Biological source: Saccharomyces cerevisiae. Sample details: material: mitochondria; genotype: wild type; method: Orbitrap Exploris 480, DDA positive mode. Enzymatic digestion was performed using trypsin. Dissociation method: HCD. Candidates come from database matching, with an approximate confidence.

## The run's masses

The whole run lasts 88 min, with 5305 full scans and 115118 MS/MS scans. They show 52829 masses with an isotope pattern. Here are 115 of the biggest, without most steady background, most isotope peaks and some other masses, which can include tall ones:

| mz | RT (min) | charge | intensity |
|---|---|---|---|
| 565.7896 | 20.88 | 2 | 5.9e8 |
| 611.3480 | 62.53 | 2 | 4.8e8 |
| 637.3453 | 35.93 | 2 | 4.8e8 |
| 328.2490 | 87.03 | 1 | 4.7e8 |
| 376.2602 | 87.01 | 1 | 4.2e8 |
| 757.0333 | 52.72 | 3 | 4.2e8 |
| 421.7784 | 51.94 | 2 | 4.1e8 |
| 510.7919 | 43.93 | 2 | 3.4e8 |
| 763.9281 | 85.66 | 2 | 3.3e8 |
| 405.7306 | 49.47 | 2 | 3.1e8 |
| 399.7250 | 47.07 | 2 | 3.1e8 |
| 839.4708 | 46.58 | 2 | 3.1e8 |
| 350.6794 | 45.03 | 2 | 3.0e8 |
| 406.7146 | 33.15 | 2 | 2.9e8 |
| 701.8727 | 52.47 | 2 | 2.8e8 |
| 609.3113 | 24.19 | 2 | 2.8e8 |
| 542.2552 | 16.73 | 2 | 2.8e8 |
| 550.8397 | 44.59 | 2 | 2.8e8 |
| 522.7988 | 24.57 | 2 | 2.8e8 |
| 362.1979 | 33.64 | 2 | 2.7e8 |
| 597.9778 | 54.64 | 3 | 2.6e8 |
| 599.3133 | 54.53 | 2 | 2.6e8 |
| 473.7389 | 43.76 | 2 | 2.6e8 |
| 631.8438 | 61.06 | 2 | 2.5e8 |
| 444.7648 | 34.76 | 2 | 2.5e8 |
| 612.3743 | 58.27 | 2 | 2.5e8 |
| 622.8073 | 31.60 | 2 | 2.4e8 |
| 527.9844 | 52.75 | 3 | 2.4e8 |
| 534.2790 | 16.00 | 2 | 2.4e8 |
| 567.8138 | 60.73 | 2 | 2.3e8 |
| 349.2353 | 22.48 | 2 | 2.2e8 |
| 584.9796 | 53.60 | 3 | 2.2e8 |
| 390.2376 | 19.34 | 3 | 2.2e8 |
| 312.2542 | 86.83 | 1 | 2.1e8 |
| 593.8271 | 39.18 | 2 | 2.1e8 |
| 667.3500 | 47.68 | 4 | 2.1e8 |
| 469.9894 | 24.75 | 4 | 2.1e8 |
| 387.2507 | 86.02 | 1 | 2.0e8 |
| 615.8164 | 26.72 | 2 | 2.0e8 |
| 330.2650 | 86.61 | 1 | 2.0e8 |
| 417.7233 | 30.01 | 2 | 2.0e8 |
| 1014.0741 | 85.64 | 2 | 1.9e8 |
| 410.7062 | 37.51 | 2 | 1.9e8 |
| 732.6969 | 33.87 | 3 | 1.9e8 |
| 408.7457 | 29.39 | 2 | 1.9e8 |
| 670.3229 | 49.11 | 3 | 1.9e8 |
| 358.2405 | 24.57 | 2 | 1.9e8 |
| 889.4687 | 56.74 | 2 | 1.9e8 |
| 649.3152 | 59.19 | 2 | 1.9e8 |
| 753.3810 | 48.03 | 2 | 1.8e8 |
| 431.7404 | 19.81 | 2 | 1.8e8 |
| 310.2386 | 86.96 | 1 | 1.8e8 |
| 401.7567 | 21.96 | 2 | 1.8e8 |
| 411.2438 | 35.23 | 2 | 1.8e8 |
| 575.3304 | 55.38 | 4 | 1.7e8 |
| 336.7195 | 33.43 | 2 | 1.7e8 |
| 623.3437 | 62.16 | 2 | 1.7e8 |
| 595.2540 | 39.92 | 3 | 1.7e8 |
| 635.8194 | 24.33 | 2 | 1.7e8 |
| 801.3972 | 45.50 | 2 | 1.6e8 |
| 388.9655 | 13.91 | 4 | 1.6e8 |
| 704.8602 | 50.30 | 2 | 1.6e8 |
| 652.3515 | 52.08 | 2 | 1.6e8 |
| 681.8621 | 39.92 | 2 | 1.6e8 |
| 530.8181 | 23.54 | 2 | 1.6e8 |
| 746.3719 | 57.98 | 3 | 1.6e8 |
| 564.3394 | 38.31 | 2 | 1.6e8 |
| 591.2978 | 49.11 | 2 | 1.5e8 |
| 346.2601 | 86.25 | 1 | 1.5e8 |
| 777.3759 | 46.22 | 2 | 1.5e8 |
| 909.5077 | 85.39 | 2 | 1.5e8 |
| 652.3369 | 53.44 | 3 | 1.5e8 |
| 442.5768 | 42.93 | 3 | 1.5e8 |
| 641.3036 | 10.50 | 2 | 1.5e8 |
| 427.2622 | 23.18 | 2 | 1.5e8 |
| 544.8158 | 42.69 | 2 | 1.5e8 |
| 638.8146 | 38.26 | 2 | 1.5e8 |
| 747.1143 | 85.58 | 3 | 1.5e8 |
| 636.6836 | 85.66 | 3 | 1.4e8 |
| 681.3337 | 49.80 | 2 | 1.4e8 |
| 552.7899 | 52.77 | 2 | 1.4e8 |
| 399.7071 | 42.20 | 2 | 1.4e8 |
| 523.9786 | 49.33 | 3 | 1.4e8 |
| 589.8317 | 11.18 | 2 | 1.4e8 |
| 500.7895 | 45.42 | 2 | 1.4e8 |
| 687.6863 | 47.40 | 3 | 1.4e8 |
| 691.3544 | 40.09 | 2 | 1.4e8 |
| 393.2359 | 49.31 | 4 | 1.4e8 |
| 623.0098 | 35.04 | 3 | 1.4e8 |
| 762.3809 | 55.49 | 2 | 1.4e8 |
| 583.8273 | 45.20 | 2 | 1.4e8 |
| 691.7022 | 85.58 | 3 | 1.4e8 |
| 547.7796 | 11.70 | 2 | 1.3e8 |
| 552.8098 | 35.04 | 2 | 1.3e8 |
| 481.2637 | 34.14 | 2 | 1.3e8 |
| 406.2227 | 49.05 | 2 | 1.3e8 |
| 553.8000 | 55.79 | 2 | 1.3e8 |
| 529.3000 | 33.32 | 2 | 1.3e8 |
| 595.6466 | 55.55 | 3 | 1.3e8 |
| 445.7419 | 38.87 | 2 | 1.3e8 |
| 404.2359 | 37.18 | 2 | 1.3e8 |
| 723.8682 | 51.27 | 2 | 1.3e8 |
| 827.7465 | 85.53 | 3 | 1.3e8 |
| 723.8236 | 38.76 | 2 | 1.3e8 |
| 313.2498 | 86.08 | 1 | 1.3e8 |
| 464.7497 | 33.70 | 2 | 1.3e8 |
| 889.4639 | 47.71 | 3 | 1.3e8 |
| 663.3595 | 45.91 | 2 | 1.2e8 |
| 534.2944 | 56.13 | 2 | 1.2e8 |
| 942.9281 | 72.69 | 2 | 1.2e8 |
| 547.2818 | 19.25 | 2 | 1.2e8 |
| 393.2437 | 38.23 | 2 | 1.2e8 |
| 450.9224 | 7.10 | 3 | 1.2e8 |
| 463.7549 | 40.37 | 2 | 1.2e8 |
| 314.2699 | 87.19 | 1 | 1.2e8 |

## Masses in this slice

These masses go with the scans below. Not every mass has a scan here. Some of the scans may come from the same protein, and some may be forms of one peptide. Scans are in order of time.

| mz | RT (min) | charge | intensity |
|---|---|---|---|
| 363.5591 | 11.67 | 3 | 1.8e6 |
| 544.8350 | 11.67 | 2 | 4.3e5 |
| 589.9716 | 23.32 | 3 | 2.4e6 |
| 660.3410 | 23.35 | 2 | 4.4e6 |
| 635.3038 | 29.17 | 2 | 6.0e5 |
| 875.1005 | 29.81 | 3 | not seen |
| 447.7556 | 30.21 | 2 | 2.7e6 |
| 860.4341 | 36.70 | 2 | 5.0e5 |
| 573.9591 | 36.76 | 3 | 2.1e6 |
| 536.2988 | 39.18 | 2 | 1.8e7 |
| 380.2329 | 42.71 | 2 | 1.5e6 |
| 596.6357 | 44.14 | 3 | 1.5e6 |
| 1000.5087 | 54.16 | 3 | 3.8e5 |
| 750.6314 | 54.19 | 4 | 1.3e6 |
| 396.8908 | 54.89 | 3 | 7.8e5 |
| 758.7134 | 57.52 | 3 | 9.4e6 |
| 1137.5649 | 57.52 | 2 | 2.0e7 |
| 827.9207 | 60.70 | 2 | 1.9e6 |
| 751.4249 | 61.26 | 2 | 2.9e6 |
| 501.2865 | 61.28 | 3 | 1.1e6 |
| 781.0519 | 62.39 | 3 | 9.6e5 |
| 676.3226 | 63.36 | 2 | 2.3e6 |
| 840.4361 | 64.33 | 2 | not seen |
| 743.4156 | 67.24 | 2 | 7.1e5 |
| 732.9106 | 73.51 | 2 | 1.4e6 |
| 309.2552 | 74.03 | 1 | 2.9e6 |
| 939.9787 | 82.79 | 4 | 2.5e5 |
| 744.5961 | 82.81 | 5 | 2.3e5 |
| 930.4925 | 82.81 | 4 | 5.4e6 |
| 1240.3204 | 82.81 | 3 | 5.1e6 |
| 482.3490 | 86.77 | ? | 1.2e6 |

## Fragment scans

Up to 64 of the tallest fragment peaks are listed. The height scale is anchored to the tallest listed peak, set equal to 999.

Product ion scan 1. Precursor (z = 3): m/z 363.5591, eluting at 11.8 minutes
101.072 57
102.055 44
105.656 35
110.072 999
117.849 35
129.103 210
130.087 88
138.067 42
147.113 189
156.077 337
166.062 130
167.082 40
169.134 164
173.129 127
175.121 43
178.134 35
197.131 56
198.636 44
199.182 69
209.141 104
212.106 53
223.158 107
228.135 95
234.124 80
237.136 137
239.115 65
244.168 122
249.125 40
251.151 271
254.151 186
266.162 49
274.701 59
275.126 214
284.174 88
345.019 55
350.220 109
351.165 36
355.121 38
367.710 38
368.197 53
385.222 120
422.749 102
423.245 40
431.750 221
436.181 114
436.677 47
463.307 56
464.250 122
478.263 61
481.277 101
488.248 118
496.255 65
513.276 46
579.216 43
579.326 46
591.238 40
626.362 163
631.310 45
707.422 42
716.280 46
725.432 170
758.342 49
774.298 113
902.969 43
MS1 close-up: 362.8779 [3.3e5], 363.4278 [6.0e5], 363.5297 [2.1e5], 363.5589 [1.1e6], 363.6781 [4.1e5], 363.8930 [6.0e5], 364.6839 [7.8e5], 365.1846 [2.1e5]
Proposed peptides:
  ILHVLQTHK, 0.99
Matched peaks: 147.113 y1, 284.174 y2, 385.222 y3, 513.276 y4, 626.362 y5, 725.432 y6, 431.750 y7(2+), 463.307 b4, 129.103 y1-18, 130.087 y1-17, 266.162 y2-18, 368.197 y3-17, 496.255 y4-17, 707.422 y6-18, 422.749 y7-18(2+), 199.182 a2, 350.220 int(LHV), 101.072 imm(Q), 110.072 imm(H)

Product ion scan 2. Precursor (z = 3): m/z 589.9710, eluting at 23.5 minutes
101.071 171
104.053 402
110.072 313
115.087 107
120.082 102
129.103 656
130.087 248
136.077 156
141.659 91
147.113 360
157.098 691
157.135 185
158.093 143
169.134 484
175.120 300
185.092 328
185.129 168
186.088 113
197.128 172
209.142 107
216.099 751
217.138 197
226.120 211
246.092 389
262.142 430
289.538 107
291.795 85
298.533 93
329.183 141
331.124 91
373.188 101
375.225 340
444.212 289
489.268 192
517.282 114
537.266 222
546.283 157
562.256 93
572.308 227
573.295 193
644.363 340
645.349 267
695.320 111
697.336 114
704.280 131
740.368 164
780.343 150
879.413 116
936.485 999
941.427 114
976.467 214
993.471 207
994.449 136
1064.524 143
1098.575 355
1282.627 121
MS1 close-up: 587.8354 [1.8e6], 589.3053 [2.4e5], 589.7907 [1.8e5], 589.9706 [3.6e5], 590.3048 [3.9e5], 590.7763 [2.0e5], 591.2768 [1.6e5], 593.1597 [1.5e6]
Proposed peptides:
  AIAGHLVEFFRNEVK plus a calcium ion in place of two protons (+37.947 Da), site not determined, 0.40
Matched peaks: 147.113 y1, 375.225 y3, 489.268 y4, 185.129 b2, 976.467 b9, 697.336 b12(2+), 129.103 y1-18, 130.087 y1-17, 157.135 a2, 110.072 imm(H), 120.082 imm(F)

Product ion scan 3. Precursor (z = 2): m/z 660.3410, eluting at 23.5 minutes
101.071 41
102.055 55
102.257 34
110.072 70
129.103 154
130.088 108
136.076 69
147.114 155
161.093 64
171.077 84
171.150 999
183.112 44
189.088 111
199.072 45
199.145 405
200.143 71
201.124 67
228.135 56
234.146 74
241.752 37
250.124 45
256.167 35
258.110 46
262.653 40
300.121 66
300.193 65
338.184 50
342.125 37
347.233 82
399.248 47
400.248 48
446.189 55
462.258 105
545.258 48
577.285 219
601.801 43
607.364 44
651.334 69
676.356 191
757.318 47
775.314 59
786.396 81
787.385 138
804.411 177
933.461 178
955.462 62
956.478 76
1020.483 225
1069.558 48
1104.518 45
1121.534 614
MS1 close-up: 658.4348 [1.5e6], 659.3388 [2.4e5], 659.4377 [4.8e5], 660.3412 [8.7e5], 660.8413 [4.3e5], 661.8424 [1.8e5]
Proposed peptides:
  VVTSEQVDDLSK, 0.99
Matched peaks: 147.114 y1, 234.146 y2, 347.233 y3, 462.258 y4, 577.285 y5, 676.356 y6, 804.411 y7, 933.461 y8, 1020.483 y9, 1121.534 y10, 199.145 b2, 300.193 b3, 129.103 y1-18, 130.088 y1-17, 786.396 y7-18, 787.385 y7-17, 1104.518 y10-17, 601.801 y11-18(2+), 171.150 a2, 651.334 p-18(2+), 161.093 int(TS-28), 171.077 int(TS-18), 183.112 int(VT-18), 189.088 int(TS), 201.124 int(VT), 228.135 int(QV), 258.110 int(EQ), 446.189 int(TSEQ), 101.071 imm(Q), 102.055 imm(E)

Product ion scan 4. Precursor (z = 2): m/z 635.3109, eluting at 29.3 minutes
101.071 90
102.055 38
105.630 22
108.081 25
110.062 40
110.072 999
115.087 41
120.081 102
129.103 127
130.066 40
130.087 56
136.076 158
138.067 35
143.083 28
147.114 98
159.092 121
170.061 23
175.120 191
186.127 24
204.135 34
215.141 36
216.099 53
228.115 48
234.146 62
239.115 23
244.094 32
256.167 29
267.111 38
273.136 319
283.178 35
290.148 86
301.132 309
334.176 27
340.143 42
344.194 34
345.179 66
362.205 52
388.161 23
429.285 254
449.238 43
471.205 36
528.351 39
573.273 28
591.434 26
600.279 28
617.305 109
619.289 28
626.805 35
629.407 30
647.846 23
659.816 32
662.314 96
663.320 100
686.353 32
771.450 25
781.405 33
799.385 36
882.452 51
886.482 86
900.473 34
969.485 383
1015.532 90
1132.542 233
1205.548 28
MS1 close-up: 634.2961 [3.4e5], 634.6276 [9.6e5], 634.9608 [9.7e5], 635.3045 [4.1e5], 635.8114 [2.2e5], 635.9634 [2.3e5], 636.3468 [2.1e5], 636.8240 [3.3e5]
Proposed peptides:
  HYSTFPQSFR, 0.90
Matched peaks: 175.120 y1, 781.405 y6, 882.452 y7, 969.485 y8, 1132.542 y9, 301.132 b2, 388.161 b3, 617.305 y5-17, 471.205 b4-18, 273.136 a2, 216.099 int(QS), 101.071 imm(Q), 110.072 imm(H), 120.081 imm(F), 136.076 imm(Y)

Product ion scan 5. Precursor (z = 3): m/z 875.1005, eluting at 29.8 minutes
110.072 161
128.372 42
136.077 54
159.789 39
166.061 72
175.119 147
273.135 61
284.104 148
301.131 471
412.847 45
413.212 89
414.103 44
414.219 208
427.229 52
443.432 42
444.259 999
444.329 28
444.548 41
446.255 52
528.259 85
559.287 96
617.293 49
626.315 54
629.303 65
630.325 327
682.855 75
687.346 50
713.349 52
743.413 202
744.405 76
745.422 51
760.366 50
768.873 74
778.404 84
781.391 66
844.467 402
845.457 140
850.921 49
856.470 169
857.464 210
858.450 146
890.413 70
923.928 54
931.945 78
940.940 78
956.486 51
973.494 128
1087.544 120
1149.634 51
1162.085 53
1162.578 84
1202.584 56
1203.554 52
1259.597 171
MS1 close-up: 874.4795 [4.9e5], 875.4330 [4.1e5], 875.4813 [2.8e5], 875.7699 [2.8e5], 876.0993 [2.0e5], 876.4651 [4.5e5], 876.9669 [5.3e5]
Proposed peptides:
  YHLNIHKDTELGDNETIADPTAR, 0.99
Matched peaks: 175.119 y1, 444.259 y4, 559.287 y5, 630.325 y6, 743.413 y7, 844.467 y8, 973.494 y9, 1087.544 y10, 1202.584 y11, 1259.597 y12, 1162.085 y21(2+), 301.131 b2, 414.219 b3, 528.259 b4, 778.404 b6, 626.315 b10(2+), 682.855 b11(2+), 768.873 b13(2+), 890.413 b15(2+), 940.940 b16(2+), 427.229 y4-17, 956.486 y9-17, 760.366 b13-17(2+), 931.945 b16-18(2+), 273.135 a2, 110.072 imm(H), 136.077 imm(Y), 1162.578 y21(2+) M+1

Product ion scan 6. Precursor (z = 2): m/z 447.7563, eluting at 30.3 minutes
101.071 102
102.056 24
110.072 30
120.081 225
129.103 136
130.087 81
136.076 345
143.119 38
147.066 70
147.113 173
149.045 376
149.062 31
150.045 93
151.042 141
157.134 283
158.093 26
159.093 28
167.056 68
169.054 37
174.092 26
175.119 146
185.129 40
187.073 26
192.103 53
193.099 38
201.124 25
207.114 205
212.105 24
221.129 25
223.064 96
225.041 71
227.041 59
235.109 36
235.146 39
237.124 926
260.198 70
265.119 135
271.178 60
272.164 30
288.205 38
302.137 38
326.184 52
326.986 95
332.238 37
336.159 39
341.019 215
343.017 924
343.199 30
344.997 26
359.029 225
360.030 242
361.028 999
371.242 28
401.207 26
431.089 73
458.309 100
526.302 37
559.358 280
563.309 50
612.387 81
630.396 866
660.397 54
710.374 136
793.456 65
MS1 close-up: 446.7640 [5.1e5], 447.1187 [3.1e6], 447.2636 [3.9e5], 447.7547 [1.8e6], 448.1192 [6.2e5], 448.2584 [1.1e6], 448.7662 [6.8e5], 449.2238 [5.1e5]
Proposed peptides:
  TYATGILR, 0.99
Matched peaks: 175.119 y1, 288.205 y2, 458.309 y4, 559.358 y5, 630.396 y6, 793.456 y7, 265.119 b2, 336.159 b3, 158.093 y1-17, 271.178 y2-17, 612.387 y6-18, 237.124 a2, 343.199 int(ATGI), 136.076 imm(Y)

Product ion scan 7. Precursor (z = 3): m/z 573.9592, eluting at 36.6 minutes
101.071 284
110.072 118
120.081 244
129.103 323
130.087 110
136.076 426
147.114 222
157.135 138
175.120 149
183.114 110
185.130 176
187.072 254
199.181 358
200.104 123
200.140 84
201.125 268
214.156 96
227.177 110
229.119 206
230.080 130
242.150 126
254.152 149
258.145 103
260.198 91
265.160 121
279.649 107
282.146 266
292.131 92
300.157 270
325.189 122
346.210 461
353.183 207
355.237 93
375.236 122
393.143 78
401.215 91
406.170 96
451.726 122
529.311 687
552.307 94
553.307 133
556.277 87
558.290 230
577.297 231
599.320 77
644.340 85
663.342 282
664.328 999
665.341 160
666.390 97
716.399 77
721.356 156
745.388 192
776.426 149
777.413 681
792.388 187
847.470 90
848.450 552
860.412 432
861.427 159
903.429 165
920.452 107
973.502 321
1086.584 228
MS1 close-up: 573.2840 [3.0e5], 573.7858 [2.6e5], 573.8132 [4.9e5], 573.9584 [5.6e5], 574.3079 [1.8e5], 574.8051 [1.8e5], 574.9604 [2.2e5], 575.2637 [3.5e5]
Proposed peptides:
  LDNYQLLDTDPERK, 0.99
Matched peaks: 147.114 y1, 529.311 y4, 265.160 y4(2+), 644.340 y5, 745.388 y6, 860.412 y7, 973.502 y8, 1086.584 y9, 229.119 b2, 129.103 y1-18, 130.087 y1-17, 201.125 a2, 355.237 int(QLL), 393.143 int(DNY), 101.071 imm(Q), 136.076 imm(Y)

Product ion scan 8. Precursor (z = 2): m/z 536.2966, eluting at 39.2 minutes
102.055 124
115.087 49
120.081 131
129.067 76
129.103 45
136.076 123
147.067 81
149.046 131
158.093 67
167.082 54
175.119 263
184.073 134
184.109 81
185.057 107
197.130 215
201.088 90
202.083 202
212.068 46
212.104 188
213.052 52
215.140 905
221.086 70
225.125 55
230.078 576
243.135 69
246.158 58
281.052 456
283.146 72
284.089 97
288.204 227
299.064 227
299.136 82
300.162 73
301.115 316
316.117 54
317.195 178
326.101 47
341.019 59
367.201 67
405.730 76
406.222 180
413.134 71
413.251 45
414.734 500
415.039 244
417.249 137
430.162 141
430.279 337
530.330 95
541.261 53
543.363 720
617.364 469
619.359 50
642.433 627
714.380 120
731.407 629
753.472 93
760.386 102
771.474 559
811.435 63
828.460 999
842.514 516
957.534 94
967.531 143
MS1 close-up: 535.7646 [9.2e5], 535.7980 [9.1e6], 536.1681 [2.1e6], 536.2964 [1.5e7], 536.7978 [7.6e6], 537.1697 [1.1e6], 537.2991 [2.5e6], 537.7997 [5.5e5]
Proposed peptides:
  NDAEVLLAAR, 0.99
Matched peaks: 175.119 y1, 246.158 y2, 317.195 y3, 430.279 y4, 543.363 y5, 642.433 y6, 771.474 y7, 842.514 y8, 957.534 y9, 230.078 b2, 301.115 b3, 430.162 b4, 158.093 y1-17, 413.251 y4-17, 753.472 y7-18, 212.068 b2-18, 213.052 b2-17, 284.089 b3-17, 413.134 b4-17, 202.083 a2, 316.117 int(DAE), 102.055 imm(E)
Probable co-eluting peptide: EIPNSLEIR/2 at m/z 535.80, with 243.135 b2, 288.204 y2, 417.249 y3, 530.330 y4, 541.261 b5, 617.364 y5, 731.407 y6, 828.460 y7

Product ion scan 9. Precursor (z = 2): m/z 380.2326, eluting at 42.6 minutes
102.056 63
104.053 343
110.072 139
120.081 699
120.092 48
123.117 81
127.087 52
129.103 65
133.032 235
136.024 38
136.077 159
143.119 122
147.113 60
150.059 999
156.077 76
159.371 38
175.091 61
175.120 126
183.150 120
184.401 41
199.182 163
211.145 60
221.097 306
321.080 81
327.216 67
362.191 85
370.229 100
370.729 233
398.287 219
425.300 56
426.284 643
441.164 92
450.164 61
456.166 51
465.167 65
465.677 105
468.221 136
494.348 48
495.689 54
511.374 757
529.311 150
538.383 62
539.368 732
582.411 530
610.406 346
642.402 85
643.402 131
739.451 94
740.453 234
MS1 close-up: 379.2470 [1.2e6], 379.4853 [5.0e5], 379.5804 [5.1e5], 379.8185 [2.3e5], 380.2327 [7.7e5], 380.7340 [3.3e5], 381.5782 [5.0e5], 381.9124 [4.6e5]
Proposed peptides:
  RLGVIAM, 0.85
Matched peaks: 150.059 y1, 221.097 y2, 327.216 b3, 426.284 b4, 539.368 b5, 610.406 b6, 398.287 a4, 511.374 a5, 582.411 a6, 104.053 imm(M)

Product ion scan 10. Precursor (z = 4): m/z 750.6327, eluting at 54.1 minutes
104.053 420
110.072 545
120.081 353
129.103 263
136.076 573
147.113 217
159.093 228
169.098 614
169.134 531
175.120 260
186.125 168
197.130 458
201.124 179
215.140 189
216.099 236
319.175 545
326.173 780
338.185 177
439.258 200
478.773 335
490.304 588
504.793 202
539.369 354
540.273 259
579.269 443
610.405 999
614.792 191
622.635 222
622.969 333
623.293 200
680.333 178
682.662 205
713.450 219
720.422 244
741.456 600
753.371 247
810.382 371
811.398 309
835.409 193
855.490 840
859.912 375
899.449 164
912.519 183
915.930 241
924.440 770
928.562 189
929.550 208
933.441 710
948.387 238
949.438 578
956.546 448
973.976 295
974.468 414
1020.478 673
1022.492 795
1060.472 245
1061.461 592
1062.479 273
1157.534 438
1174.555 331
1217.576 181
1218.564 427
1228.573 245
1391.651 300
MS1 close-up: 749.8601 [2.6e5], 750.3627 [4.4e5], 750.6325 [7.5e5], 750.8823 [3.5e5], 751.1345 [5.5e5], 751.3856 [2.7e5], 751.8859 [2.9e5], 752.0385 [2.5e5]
Proposed peptides:
  RLGVIAMNTPVEVDIYAHANSTNVN[+0.9840]GSR, 0.95
Matched peaks: 175.120 y1, 319.175 y3, 835.409 y8, 949.438 y9, 1020.478 y10, 1157.534 y11, 579.269 y11(2+), 1228.573 y12, 614.792 y12(2+), 1391.651 y13, 810.382 y15(2+), 859.912 y16(2+), 924.440 y17(2+), 973.976 y18(2+), 1022.492 y19(2+), 539.369 b5, 610.405 b6, 741.456 b7, 855.490 b8, 956.546 b9, 478.773 b9(2+), 915.930 y17-17(2+), 713.450 a7, 169.134 int(PV-28), 197.130 int(PV), 216.099 int(NT), 326.173 int(PVE), 540.273 int(PVEVD), 104.053 imm(M), 110.072 imm(H), 136.076 imm(Y)

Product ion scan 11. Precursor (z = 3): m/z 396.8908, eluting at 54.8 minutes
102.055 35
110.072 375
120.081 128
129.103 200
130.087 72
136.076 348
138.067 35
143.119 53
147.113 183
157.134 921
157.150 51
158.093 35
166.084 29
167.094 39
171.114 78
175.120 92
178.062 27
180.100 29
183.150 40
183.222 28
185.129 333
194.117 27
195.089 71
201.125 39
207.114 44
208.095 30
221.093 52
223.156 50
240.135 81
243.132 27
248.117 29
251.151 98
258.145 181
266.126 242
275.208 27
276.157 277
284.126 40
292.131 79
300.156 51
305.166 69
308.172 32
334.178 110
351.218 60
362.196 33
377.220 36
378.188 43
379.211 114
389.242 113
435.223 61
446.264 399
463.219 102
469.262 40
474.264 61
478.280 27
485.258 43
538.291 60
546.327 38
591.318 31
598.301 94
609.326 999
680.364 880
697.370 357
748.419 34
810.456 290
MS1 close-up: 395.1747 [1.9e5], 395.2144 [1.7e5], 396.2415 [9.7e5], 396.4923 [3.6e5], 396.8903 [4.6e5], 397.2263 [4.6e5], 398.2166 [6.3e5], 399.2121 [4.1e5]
Proposed peptides:
  IAGHLVEFFR, 0.99
Matched peaks: 175.120 y1, 469.262 y3, 598.301 y4, 697.370 y5, 810.456 y6, 474.264 y7(2+), 538.291 y9(2+), 185.129 b2, 379.211 b4, 158.093 y1-17, 305.166 y2-17, 157.134 a2, 351.218 a4, 266.126 int(AGH), 308.172 int(GHL), 102.055 imm(E), 110.072 imm(H), 120.081 imm(F)

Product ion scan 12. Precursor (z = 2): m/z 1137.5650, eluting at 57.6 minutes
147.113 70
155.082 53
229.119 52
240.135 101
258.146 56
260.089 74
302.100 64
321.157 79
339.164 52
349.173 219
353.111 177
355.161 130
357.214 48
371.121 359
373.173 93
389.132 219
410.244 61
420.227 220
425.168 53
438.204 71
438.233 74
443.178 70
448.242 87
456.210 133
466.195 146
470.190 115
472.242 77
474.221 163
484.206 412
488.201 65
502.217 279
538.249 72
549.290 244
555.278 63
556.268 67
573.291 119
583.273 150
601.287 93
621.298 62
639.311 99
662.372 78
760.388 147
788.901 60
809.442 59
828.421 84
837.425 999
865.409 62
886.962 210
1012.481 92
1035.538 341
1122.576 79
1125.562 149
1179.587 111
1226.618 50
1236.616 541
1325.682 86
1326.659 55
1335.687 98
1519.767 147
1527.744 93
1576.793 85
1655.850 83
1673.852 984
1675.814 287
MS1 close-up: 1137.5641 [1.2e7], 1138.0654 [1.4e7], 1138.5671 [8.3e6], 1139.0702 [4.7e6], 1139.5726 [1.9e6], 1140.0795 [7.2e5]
Proposed peptides:
  EDGSIVPGPSVGGSPEFITVSDK, 0.99
Matched peaks: 147.113 y1, 349.173 y3, 448.242 y4, 549.290 y5, 662.372 y6, 809.442 y7, 1035.538 y9, 1122.576 y10, 1179.587 y11, 1236.616 y12, 1335.687 y13, 1519.767 y15, 760.388 y15(2+), 1576.793 y16, 788.901 y16(2+), 1673.852 y17, 837.425 y17(2+), 886.962 y18(2+), 302.100 b3, 389.132 b4, 502.217 b5, 601.287 b6, 828.421 y17-18(2+), 371.121 b4-18, 484.206 b5-18, 583.273 b6-18, 474.221 a5, 573.291 a6, 155.082 int(PG), 240.135 int(GSI-18), 258.146 int(GSI), 260.089 int(DGS), 357.214 int(GSIV), 373.173 int(DGSI), 438.233 int(PGPSV)

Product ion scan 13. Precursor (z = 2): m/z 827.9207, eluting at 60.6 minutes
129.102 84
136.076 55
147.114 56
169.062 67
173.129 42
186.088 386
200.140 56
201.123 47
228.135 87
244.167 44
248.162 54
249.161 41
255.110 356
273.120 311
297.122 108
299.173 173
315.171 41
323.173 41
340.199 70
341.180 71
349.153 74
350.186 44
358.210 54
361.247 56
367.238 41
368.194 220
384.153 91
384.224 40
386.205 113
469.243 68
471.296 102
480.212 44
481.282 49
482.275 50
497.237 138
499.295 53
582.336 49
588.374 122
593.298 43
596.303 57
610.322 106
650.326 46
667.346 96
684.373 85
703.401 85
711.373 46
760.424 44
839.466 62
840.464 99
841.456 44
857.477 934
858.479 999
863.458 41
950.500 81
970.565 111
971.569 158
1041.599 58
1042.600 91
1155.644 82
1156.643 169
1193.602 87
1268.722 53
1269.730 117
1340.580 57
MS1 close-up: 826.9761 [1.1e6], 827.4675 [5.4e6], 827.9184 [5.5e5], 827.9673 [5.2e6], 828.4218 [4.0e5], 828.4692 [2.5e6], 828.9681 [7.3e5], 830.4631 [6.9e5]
Proposed peptides:
  GQYLGWSGFTGVGTPK, 0.85
Matched peaks: 147.114 y1, 244.167 y2, 950.500 y10, 1193.602 y12, 186.088 b2, 349.153 b3, 129.102 y1-18, 384.224 y4-18, 169.062 b2-17, 136.076 imm(Y)

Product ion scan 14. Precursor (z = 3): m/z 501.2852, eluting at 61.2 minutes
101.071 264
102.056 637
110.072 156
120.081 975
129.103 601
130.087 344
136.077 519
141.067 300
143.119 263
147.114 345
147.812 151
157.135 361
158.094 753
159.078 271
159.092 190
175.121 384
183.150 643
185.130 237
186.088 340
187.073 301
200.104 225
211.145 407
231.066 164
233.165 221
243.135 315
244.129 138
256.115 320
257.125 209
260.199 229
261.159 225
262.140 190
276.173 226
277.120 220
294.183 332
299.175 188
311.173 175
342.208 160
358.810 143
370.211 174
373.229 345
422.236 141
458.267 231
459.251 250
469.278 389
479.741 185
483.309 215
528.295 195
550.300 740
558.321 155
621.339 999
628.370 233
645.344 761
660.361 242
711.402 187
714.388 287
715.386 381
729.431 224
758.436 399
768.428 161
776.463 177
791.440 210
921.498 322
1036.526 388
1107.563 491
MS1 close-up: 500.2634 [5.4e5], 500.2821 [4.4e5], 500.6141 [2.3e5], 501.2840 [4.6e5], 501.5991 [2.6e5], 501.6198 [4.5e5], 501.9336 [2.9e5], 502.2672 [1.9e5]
Proposed peptides:
  IANAVIEGLAGAQFK, 0.99
Matched peaks: 147.114 y1, 294.183 y2, 422.236 y3, 550.300 y5, 621.339 y6, 311.173 y6(2+), 791.440 y8, 185.130 b2, 299.175 b3, 370.211 b4, 469.278 b5, 711.402 b7, 768.428 b8, 129.103 y1-18, 130.087 y1-17, 276.173 y2-18, 157.135 a2, 200.104 int(AGA), 257.125 int(ANA), 101.071 imm(Q), 102.056 imm(E), 120.081 imm(F)

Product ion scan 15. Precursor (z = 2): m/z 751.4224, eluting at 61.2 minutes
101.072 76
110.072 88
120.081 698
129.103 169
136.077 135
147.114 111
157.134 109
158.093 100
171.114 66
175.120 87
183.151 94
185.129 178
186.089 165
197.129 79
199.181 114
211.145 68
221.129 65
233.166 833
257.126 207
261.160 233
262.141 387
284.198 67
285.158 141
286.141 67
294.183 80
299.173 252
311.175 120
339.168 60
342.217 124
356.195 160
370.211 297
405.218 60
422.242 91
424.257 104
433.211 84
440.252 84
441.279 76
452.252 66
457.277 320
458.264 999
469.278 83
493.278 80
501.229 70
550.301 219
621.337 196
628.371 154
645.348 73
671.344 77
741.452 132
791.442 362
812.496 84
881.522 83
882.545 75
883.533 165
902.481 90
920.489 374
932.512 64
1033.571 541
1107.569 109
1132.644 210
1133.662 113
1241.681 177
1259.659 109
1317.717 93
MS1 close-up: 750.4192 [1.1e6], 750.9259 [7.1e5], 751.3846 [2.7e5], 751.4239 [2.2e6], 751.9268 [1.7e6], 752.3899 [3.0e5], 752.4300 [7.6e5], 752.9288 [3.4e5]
The same neutral mass as scan 14, in a different charge state and at about the same time. The peaks in common include scan 14's b4, b5, y1, y2, y3, y5, y6 and y8.
Proposed peptides:
  IANAVIEGLAGAQFK, 0.99
Matched peaks: 147.114 y1, 294.183 y2, 422.242 y3, 493.278 y4, 550.301 y5, 621.337 y6, 791.442 y8, 920.489 y9, 1033.571 y10, 1132.644 y11, 1317.717 y13, 185.129 b2, 299.173 b3, 370.211 b4, 469.278 b5, 881.522 b9, 129.103 y1-18, 405.218 y3-17, 902.481 y9-18, 452.252 b5-17, 157.134 a2, 342.217 a4, 257.126 int(ANA), 284.198 int(AVI), 285.158 int(NAV), 356.195 int(ANAV), 101.072 imm(Q), 120.081 imm(F)

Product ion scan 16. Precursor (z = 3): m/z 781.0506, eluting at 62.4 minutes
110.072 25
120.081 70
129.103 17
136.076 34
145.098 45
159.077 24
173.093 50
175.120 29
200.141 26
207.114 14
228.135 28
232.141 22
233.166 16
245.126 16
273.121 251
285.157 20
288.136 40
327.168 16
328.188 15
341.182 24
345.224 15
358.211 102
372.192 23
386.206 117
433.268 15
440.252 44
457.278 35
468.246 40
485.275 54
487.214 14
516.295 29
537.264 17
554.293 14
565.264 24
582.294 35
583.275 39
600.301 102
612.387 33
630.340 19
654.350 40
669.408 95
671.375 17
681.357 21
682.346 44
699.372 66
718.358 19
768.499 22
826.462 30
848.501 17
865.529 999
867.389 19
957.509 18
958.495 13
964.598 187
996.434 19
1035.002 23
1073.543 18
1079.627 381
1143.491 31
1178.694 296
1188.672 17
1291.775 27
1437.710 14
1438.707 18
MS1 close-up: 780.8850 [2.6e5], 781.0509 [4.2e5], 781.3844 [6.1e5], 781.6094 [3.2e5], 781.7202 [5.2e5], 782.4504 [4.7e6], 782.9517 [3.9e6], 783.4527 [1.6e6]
Proposed peptides:
  TATPSFEGIHDIDMPVNPPFR, 0.80
Matched peaks: 175.120 y1, 516.295 y4, 630.340 y5, 826.462 y7, 957.509 y8, 1437.710 y12, 173.093 b2, 145.098 a2, 110.072 imm(H), 120.081 imm(F), 1438.707 y12 M+1

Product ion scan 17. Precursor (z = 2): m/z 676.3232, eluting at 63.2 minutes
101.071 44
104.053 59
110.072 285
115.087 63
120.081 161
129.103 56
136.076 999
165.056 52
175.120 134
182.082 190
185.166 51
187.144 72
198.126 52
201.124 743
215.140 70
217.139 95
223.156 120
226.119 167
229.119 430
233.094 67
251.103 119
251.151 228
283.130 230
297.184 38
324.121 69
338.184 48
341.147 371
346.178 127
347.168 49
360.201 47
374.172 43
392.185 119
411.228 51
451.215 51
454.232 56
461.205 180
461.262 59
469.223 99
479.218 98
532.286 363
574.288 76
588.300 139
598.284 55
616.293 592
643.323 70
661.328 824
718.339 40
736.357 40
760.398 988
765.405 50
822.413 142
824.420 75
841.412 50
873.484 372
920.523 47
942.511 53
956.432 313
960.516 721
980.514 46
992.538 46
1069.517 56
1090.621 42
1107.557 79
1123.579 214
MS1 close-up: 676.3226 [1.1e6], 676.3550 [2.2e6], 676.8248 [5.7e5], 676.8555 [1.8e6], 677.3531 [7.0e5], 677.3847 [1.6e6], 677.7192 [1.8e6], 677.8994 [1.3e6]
Proposed peptides:
  HLSMFPQDLTY, 0.99
Matched peaks: 182.082 y1, 283.130 y2, 736.357 y6, 251.151 b2, 338.184 b3, 469.223 b4, 616.293 b5, 841.412 b7, 956.432 b8, 1069.517 b9, 718.339 y6-18, 451.215 b4-18, 598.284 b5-18, 223.156 a2, 588.300 a5, 341.147 int(PQD), 454.232 int(PQDL), 101.071 imm(Q), 104.053 imm(M), 110.072 imm(H), 120.081 imm(F), 136.076 imm(Y)

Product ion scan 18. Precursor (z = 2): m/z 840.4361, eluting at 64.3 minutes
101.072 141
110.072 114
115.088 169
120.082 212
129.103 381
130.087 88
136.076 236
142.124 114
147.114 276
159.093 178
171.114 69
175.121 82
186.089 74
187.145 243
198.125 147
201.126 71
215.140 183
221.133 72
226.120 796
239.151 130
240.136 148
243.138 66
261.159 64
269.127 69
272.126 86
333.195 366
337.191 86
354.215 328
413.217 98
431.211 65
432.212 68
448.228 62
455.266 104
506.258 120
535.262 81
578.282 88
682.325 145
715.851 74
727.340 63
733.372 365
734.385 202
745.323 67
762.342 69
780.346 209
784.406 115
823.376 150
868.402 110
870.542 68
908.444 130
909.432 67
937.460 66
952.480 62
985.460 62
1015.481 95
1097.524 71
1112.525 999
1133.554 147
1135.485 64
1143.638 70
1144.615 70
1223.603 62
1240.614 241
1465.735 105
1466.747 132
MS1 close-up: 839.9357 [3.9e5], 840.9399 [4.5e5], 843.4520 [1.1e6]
Proposed peptides:
  ITPQKPFWFSDWK, 0.99
Matched peaks: 147.114 y1, 333.195 y2, 448.228 y3, 535.262 y4, 682.325 y5, 868.402 y6, 1015.481 y7, 1112.525 y8, 1240.614 y9, 1465.735 y11, 733.372 y11(2+), 215.140 b2, 129.103 y1-18, 130.087 y1-17, 1223.603 y9-17, 187.145 a2, 354.215 int(PQK), 431.211 int(PFW), 455.266 int(TPQK), 578.282 int(PFWF), 780.346 int(PFWFSD), 101.072 imm(Q), 120.082 imm(F), 159.093 imm(W), 1466.747 y11 M+1

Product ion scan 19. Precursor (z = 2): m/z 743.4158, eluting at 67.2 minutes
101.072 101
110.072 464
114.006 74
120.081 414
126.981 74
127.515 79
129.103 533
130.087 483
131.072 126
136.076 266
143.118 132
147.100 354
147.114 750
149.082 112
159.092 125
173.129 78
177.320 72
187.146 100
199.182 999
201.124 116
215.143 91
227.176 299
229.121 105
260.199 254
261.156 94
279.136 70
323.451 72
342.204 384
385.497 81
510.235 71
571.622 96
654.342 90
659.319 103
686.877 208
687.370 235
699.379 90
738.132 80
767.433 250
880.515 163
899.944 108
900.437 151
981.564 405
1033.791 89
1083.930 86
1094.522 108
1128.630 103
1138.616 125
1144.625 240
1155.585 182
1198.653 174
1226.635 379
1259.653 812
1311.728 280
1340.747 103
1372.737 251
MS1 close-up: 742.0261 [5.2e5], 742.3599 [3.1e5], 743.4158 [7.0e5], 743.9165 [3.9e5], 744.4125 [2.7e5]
Proposed peptides:
  ILDYTIIEATAIK plus a sodium ion in place of a proton (+21.982 Da), site not determined, 0.90
Matched peaks: 147.114 y1, 260.199 y2, 654.342 y6, 767.433 y7, 880.515 y8, 981.564 y9, 1144.625 y10, 1259.653 y11, 1372.737 y12, 686.877 y12(2+), 227.176 b2, 342.204 b3, 1155.585 b10, 1226.635 b11, 129.103 y1-18, 130.087 y1-17, 199.182 a2, 201.124 int(LD-28), 229.121 int(LD), 136.076 imm(Y)

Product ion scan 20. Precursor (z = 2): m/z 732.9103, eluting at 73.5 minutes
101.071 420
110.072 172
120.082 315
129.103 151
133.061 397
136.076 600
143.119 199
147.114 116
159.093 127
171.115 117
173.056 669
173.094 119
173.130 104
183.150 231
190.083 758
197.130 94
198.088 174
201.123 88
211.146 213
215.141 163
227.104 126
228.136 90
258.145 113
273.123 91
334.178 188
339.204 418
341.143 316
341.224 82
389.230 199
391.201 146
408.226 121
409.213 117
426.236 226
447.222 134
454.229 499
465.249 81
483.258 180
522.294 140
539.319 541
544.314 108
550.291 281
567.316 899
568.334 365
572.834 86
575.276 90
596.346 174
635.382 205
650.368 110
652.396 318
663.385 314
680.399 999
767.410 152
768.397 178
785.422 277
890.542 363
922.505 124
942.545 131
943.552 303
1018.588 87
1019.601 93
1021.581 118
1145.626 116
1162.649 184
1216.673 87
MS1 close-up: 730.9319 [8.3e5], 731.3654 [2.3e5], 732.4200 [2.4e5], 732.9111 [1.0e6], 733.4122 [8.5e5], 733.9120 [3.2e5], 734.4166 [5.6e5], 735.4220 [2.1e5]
Proposed peptides:
  LPENLLPLQSGIGN, 0.99
Matched peaks: 133.061 y1, 190.083 y2, 447.222 y5, 575.276 y6, 785.422 y8, 211.146 b2, 454.229 b4, 567.316 b5, 680.399 b6, 890.542 b8, 1018.588 b9, 1162.649 b11, 173.056 y2-17, 767.410 y8-18, 768.397 y8-17, 550.291 b5-17, 1145.626 b11-17, 183.150 a2, 426.236 a4, 539.319 a5, 143.119 int(GI-28), 171.115 int(GI), 227.104 int(PE), 228.136 int(NL), 258.145 int(SGI), 339.204 int(PLQ), 483.258 int(PLQSG), 596.346 int(PLQSGI), 101.071 imm(Q)

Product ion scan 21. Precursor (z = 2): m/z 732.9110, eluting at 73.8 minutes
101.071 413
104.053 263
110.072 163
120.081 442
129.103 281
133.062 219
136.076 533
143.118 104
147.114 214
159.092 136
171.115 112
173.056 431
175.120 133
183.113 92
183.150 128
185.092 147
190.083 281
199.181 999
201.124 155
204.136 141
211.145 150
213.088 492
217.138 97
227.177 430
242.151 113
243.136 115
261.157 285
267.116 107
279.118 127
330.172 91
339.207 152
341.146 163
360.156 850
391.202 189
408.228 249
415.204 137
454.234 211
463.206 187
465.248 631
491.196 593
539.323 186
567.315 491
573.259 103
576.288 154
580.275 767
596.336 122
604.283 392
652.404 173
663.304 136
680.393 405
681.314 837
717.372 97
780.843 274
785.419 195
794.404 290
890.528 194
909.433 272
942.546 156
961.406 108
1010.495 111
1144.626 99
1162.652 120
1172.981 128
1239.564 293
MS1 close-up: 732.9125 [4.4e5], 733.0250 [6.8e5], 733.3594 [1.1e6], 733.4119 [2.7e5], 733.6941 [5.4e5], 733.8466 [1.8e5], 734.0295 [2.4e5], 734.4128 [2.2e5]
Same precursor as scan 20 and at about the same time. Recurring here: scan 20's b4, b5, b6, b8, b11, y1, y2 and y8.
Proposed peptides:
  LPENLLPLQSGIGN, 0.99
Matched peaks: 133.062 y1, 190.083 y2, 785.419 y8, 211.145 b2, 454.234 b4, 567.315 b5, 680.393 b6, 890.528 b8, 1162.652 b11, 173.056 y2-17, 1144.626 b11-18, 183.150 a2, 539.323 a5, 652.404 a6, 101.071 imm(Q)

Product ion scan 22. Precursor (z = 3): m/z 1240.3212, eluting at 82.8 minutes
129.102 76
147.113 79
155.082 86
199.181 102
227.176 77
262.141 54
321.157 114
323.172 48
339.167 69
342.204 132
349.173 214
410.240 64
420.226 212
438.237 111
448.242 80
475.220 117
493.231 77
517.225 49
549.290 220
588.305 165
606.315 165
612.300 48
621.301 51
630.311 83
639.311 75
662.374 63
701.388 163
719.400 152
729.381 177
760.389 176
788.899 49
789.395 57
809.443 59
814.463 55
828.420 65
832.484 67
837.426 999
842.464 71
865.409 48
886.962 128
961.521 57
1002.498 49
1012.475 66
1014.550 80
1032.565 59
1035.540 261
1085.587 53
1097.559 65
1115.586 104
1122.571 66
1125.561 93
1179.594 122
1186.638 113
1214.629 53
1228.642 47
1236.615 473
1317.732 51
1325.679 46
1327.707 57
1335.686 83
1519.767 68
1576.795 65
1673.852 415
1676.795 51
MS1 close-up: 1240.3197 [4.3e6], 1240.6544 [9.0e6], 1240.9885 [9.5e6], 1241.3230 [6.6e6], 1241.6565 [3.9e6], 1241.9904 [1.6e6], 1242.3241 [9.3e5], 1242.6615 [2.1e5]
Relative to scan 12, this peptide measures about 1444.83 Da heavier. Recurring here: scan 12's y13, y15, y15(2+), y16, y16(2+), y17, y17(2+) and y18(2+).
Proposed peptides:
  ILDYTIIEATAIKEDGSIVPGPSVGGSPEFITVSDK, 0.99
Matched peaks: 147.113 y1, 262.141 y2, 349.173 y3, 448.242 y4, 549.290 y5, 662.374 y6, 809.443 y7, 1035.540 y9, 1122.571 y10, 1179.594 y11, 1236.615 y12, 1335.686 y13, 1519.767 y15, 760.389 y15(2+), 1576.795 y16, 788.899 y16(2+), 1673.852 y17, 837.426 y17(2+), 886.962 y18(2+), 227.176 b2, 342.204 b3, 606.315 b5, 719.400 b6, 832.484 b7, 961.521 b8, 1032.565 b9, 1317.732 b12, 129.102 y1-18, 828.420 y17-18(2+), 588.305 b5-18, 701.388 b6-18, 1014.550 b9-18, 1186.638 b11-18, 199.181 a2, 155.082 int(PG), 339.167 int(PGPS), 438.237 int(PGPSV), 493.231 int(LDYT), 789.395 y16(2+) M+1

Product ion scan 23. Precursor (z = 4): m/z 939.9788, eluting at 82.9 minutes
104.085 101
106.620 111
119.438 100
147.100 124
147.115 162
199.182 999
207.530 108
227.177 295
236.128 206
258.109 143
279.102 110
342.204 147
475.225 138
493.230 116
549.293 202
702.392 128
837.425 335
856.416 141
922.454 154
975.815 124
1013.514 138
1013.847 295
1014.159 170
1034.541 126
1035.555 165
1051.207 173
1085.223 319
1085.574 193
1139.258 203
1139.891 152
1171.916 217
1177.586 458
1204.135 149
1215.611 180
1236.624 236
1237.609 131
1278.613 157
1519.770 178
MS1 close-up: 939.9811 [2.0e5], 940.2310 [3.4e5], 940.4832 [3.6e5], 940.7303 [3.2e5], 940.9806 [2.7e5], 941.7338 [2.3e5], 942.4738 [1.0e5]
Proposed peptides:
  ILDYTIIEATAIKEDGSIVPGPSVGGSPEFITVSDK with a calcium ion in place of two protons (+37.947 Da) (unlocalised), 0.40
Matched peaks: 147.115 y1, 549.293 y5, 1035.555 y9, 1236.624 y12, 1519.770 y15, 837.425 y17(2+), 975.815 y29(3+), 1013.514 y30(3+), 1051.207 y31(3+), 1139.258 y33(3+), 1177.586 y34(3+), 227.177 b2, 342.204 b3, 199.182 a2, 279.102 int(DY), 1013.847 y30(3+) M+1

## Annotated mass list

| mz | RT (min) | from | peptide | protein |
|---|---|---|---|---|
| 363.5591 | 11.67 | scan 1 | ILHVLQTHK | IBA57 |
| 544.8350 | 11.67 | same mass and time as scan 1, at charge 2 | ILHVLQTHK | IBA57 |
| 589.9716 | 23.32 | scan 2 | AIAGHLVEFFRNEVK, carrying a calcium ion in place of two protons (+37.947 Da) at an undetermined site (only a guess) | ACH1, if the peptide is right |
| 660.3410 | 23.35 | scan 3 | VVTSEQVDDLSK | IBA57 |
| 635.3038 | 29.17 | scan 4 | HYSTFPQSFR | IBA57 |
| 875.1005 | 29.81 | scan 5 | YHLNIHKDTELGDNETIADPTAR | MZM1 |
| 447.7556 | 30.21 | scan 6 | TYATGILR | IBA57 |
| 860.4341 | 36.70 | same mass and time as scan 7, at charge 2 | LDNYQLLDTDPERK | IBA57 |
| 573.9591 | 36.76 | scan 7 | LDNYQLLDTDPERK | IBA57 |
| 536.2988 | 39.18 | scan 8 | NDAEVLLAAR | MZM1 |
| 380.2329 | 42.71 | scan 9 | RLGVIAM | ACH1 |
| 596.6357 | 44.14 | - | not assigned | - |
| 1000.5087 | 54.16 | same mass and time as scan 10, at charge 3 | RLGVIAMNTPVEVDIYAHANSTNVN[+0.9840]GSR | ACH1 |
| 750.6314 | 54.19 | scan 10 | RLGVIAMNTPVEVDIYAHANSTNVN[+0.9840]GSR | ACH1 |
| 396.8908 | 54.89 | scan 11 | IAGHLVEFFR | ACH1 |
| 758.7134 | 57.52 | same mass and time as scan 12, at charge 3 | EDGSIVPGPSVGGSPEFITVSDK | ACH1 |
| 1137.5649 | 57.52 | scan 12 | EDGSIVPGPSVGGSPEFITVSDK | ACH1 |
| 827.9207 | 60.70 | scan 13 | GQYLGWSGFTGVGTPK | ACH1 |
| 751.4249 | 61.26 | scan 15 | IANAVIEGLAGAQFK | ACH1 |
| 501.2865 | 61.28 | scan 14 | IANAVIEGLAGAQFK | ACH1 |
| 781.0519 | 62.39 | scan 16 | TATPSFEGIHDIDMPVNPPFR (uncertain) | ACH1, if the peptide is right |
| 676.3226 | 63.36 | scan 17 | HLSMFPQDLTY | ACH1 |
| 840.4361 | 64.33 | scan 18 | ITPQKPFWFSDWK | IBA57 |
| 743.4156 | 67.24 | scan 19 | ILDYTIIEATAIK with a sodium ion in place of a proton (+21.982 Da); the site is not settled | ACH1 |
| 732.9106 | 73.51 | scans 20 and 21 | LPENLLPLQSGIGN | ACH1 |
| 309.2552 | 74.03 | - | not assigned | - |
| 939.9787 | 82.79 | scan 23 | ILDYTIIEATAIKEDGSIVPGPSVGGSPEFITVSDK, carrying a calcium ion in place of two protons (+37.947 Da) at an undetermined site (only a guess) | ACH1, if the peptide is right |
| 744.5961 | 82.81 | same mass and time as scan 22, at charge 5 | ILDYTIIEATAIKEDGSIVPGPSVGGSPEFITVSDK | ACH1 |
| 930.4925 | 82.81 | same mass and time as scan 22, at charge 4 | ILDYTIIEATAIKEDGSIVPGPSVGGSPEFITVSDK | ACH1 |
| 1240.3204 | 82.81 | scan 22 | ILDYTIIEATAIKEDGSIVPGPSVGGSPEFITVSDK | ACH1 |
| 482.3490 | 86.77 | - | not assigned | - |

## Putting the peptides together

- Scans 1, 3, 4, 6, 7 and 18: 6 peptides of Iron-sulfur cluster assembly factor IBA57, mitochondrial (IBA57, P47158). These scans cover residues 181-189, 274-295, 367-374, 382-395 and 478-490 of its 497 residues.
- Scans 5 and 8: 2 peptides of Mitochondrial zinc maintenance protein 1, mitochondrial (MZM1, Q03429). These scans cover residues 24-33 and 84-106 of its 123 residues.
- Scans 9, 10, 11, 12, 13, 14, 15, 17, 19, 20, 21 and 22: 10 peptides of Acetyl-CoA hydrolase (ACH1, P32316). These scans cover residues 33-48, 117-127, 139-174, 250-259, 267-295 and 362-389 of its 526 residues. Scans 2, 16 and 23 may belong here too.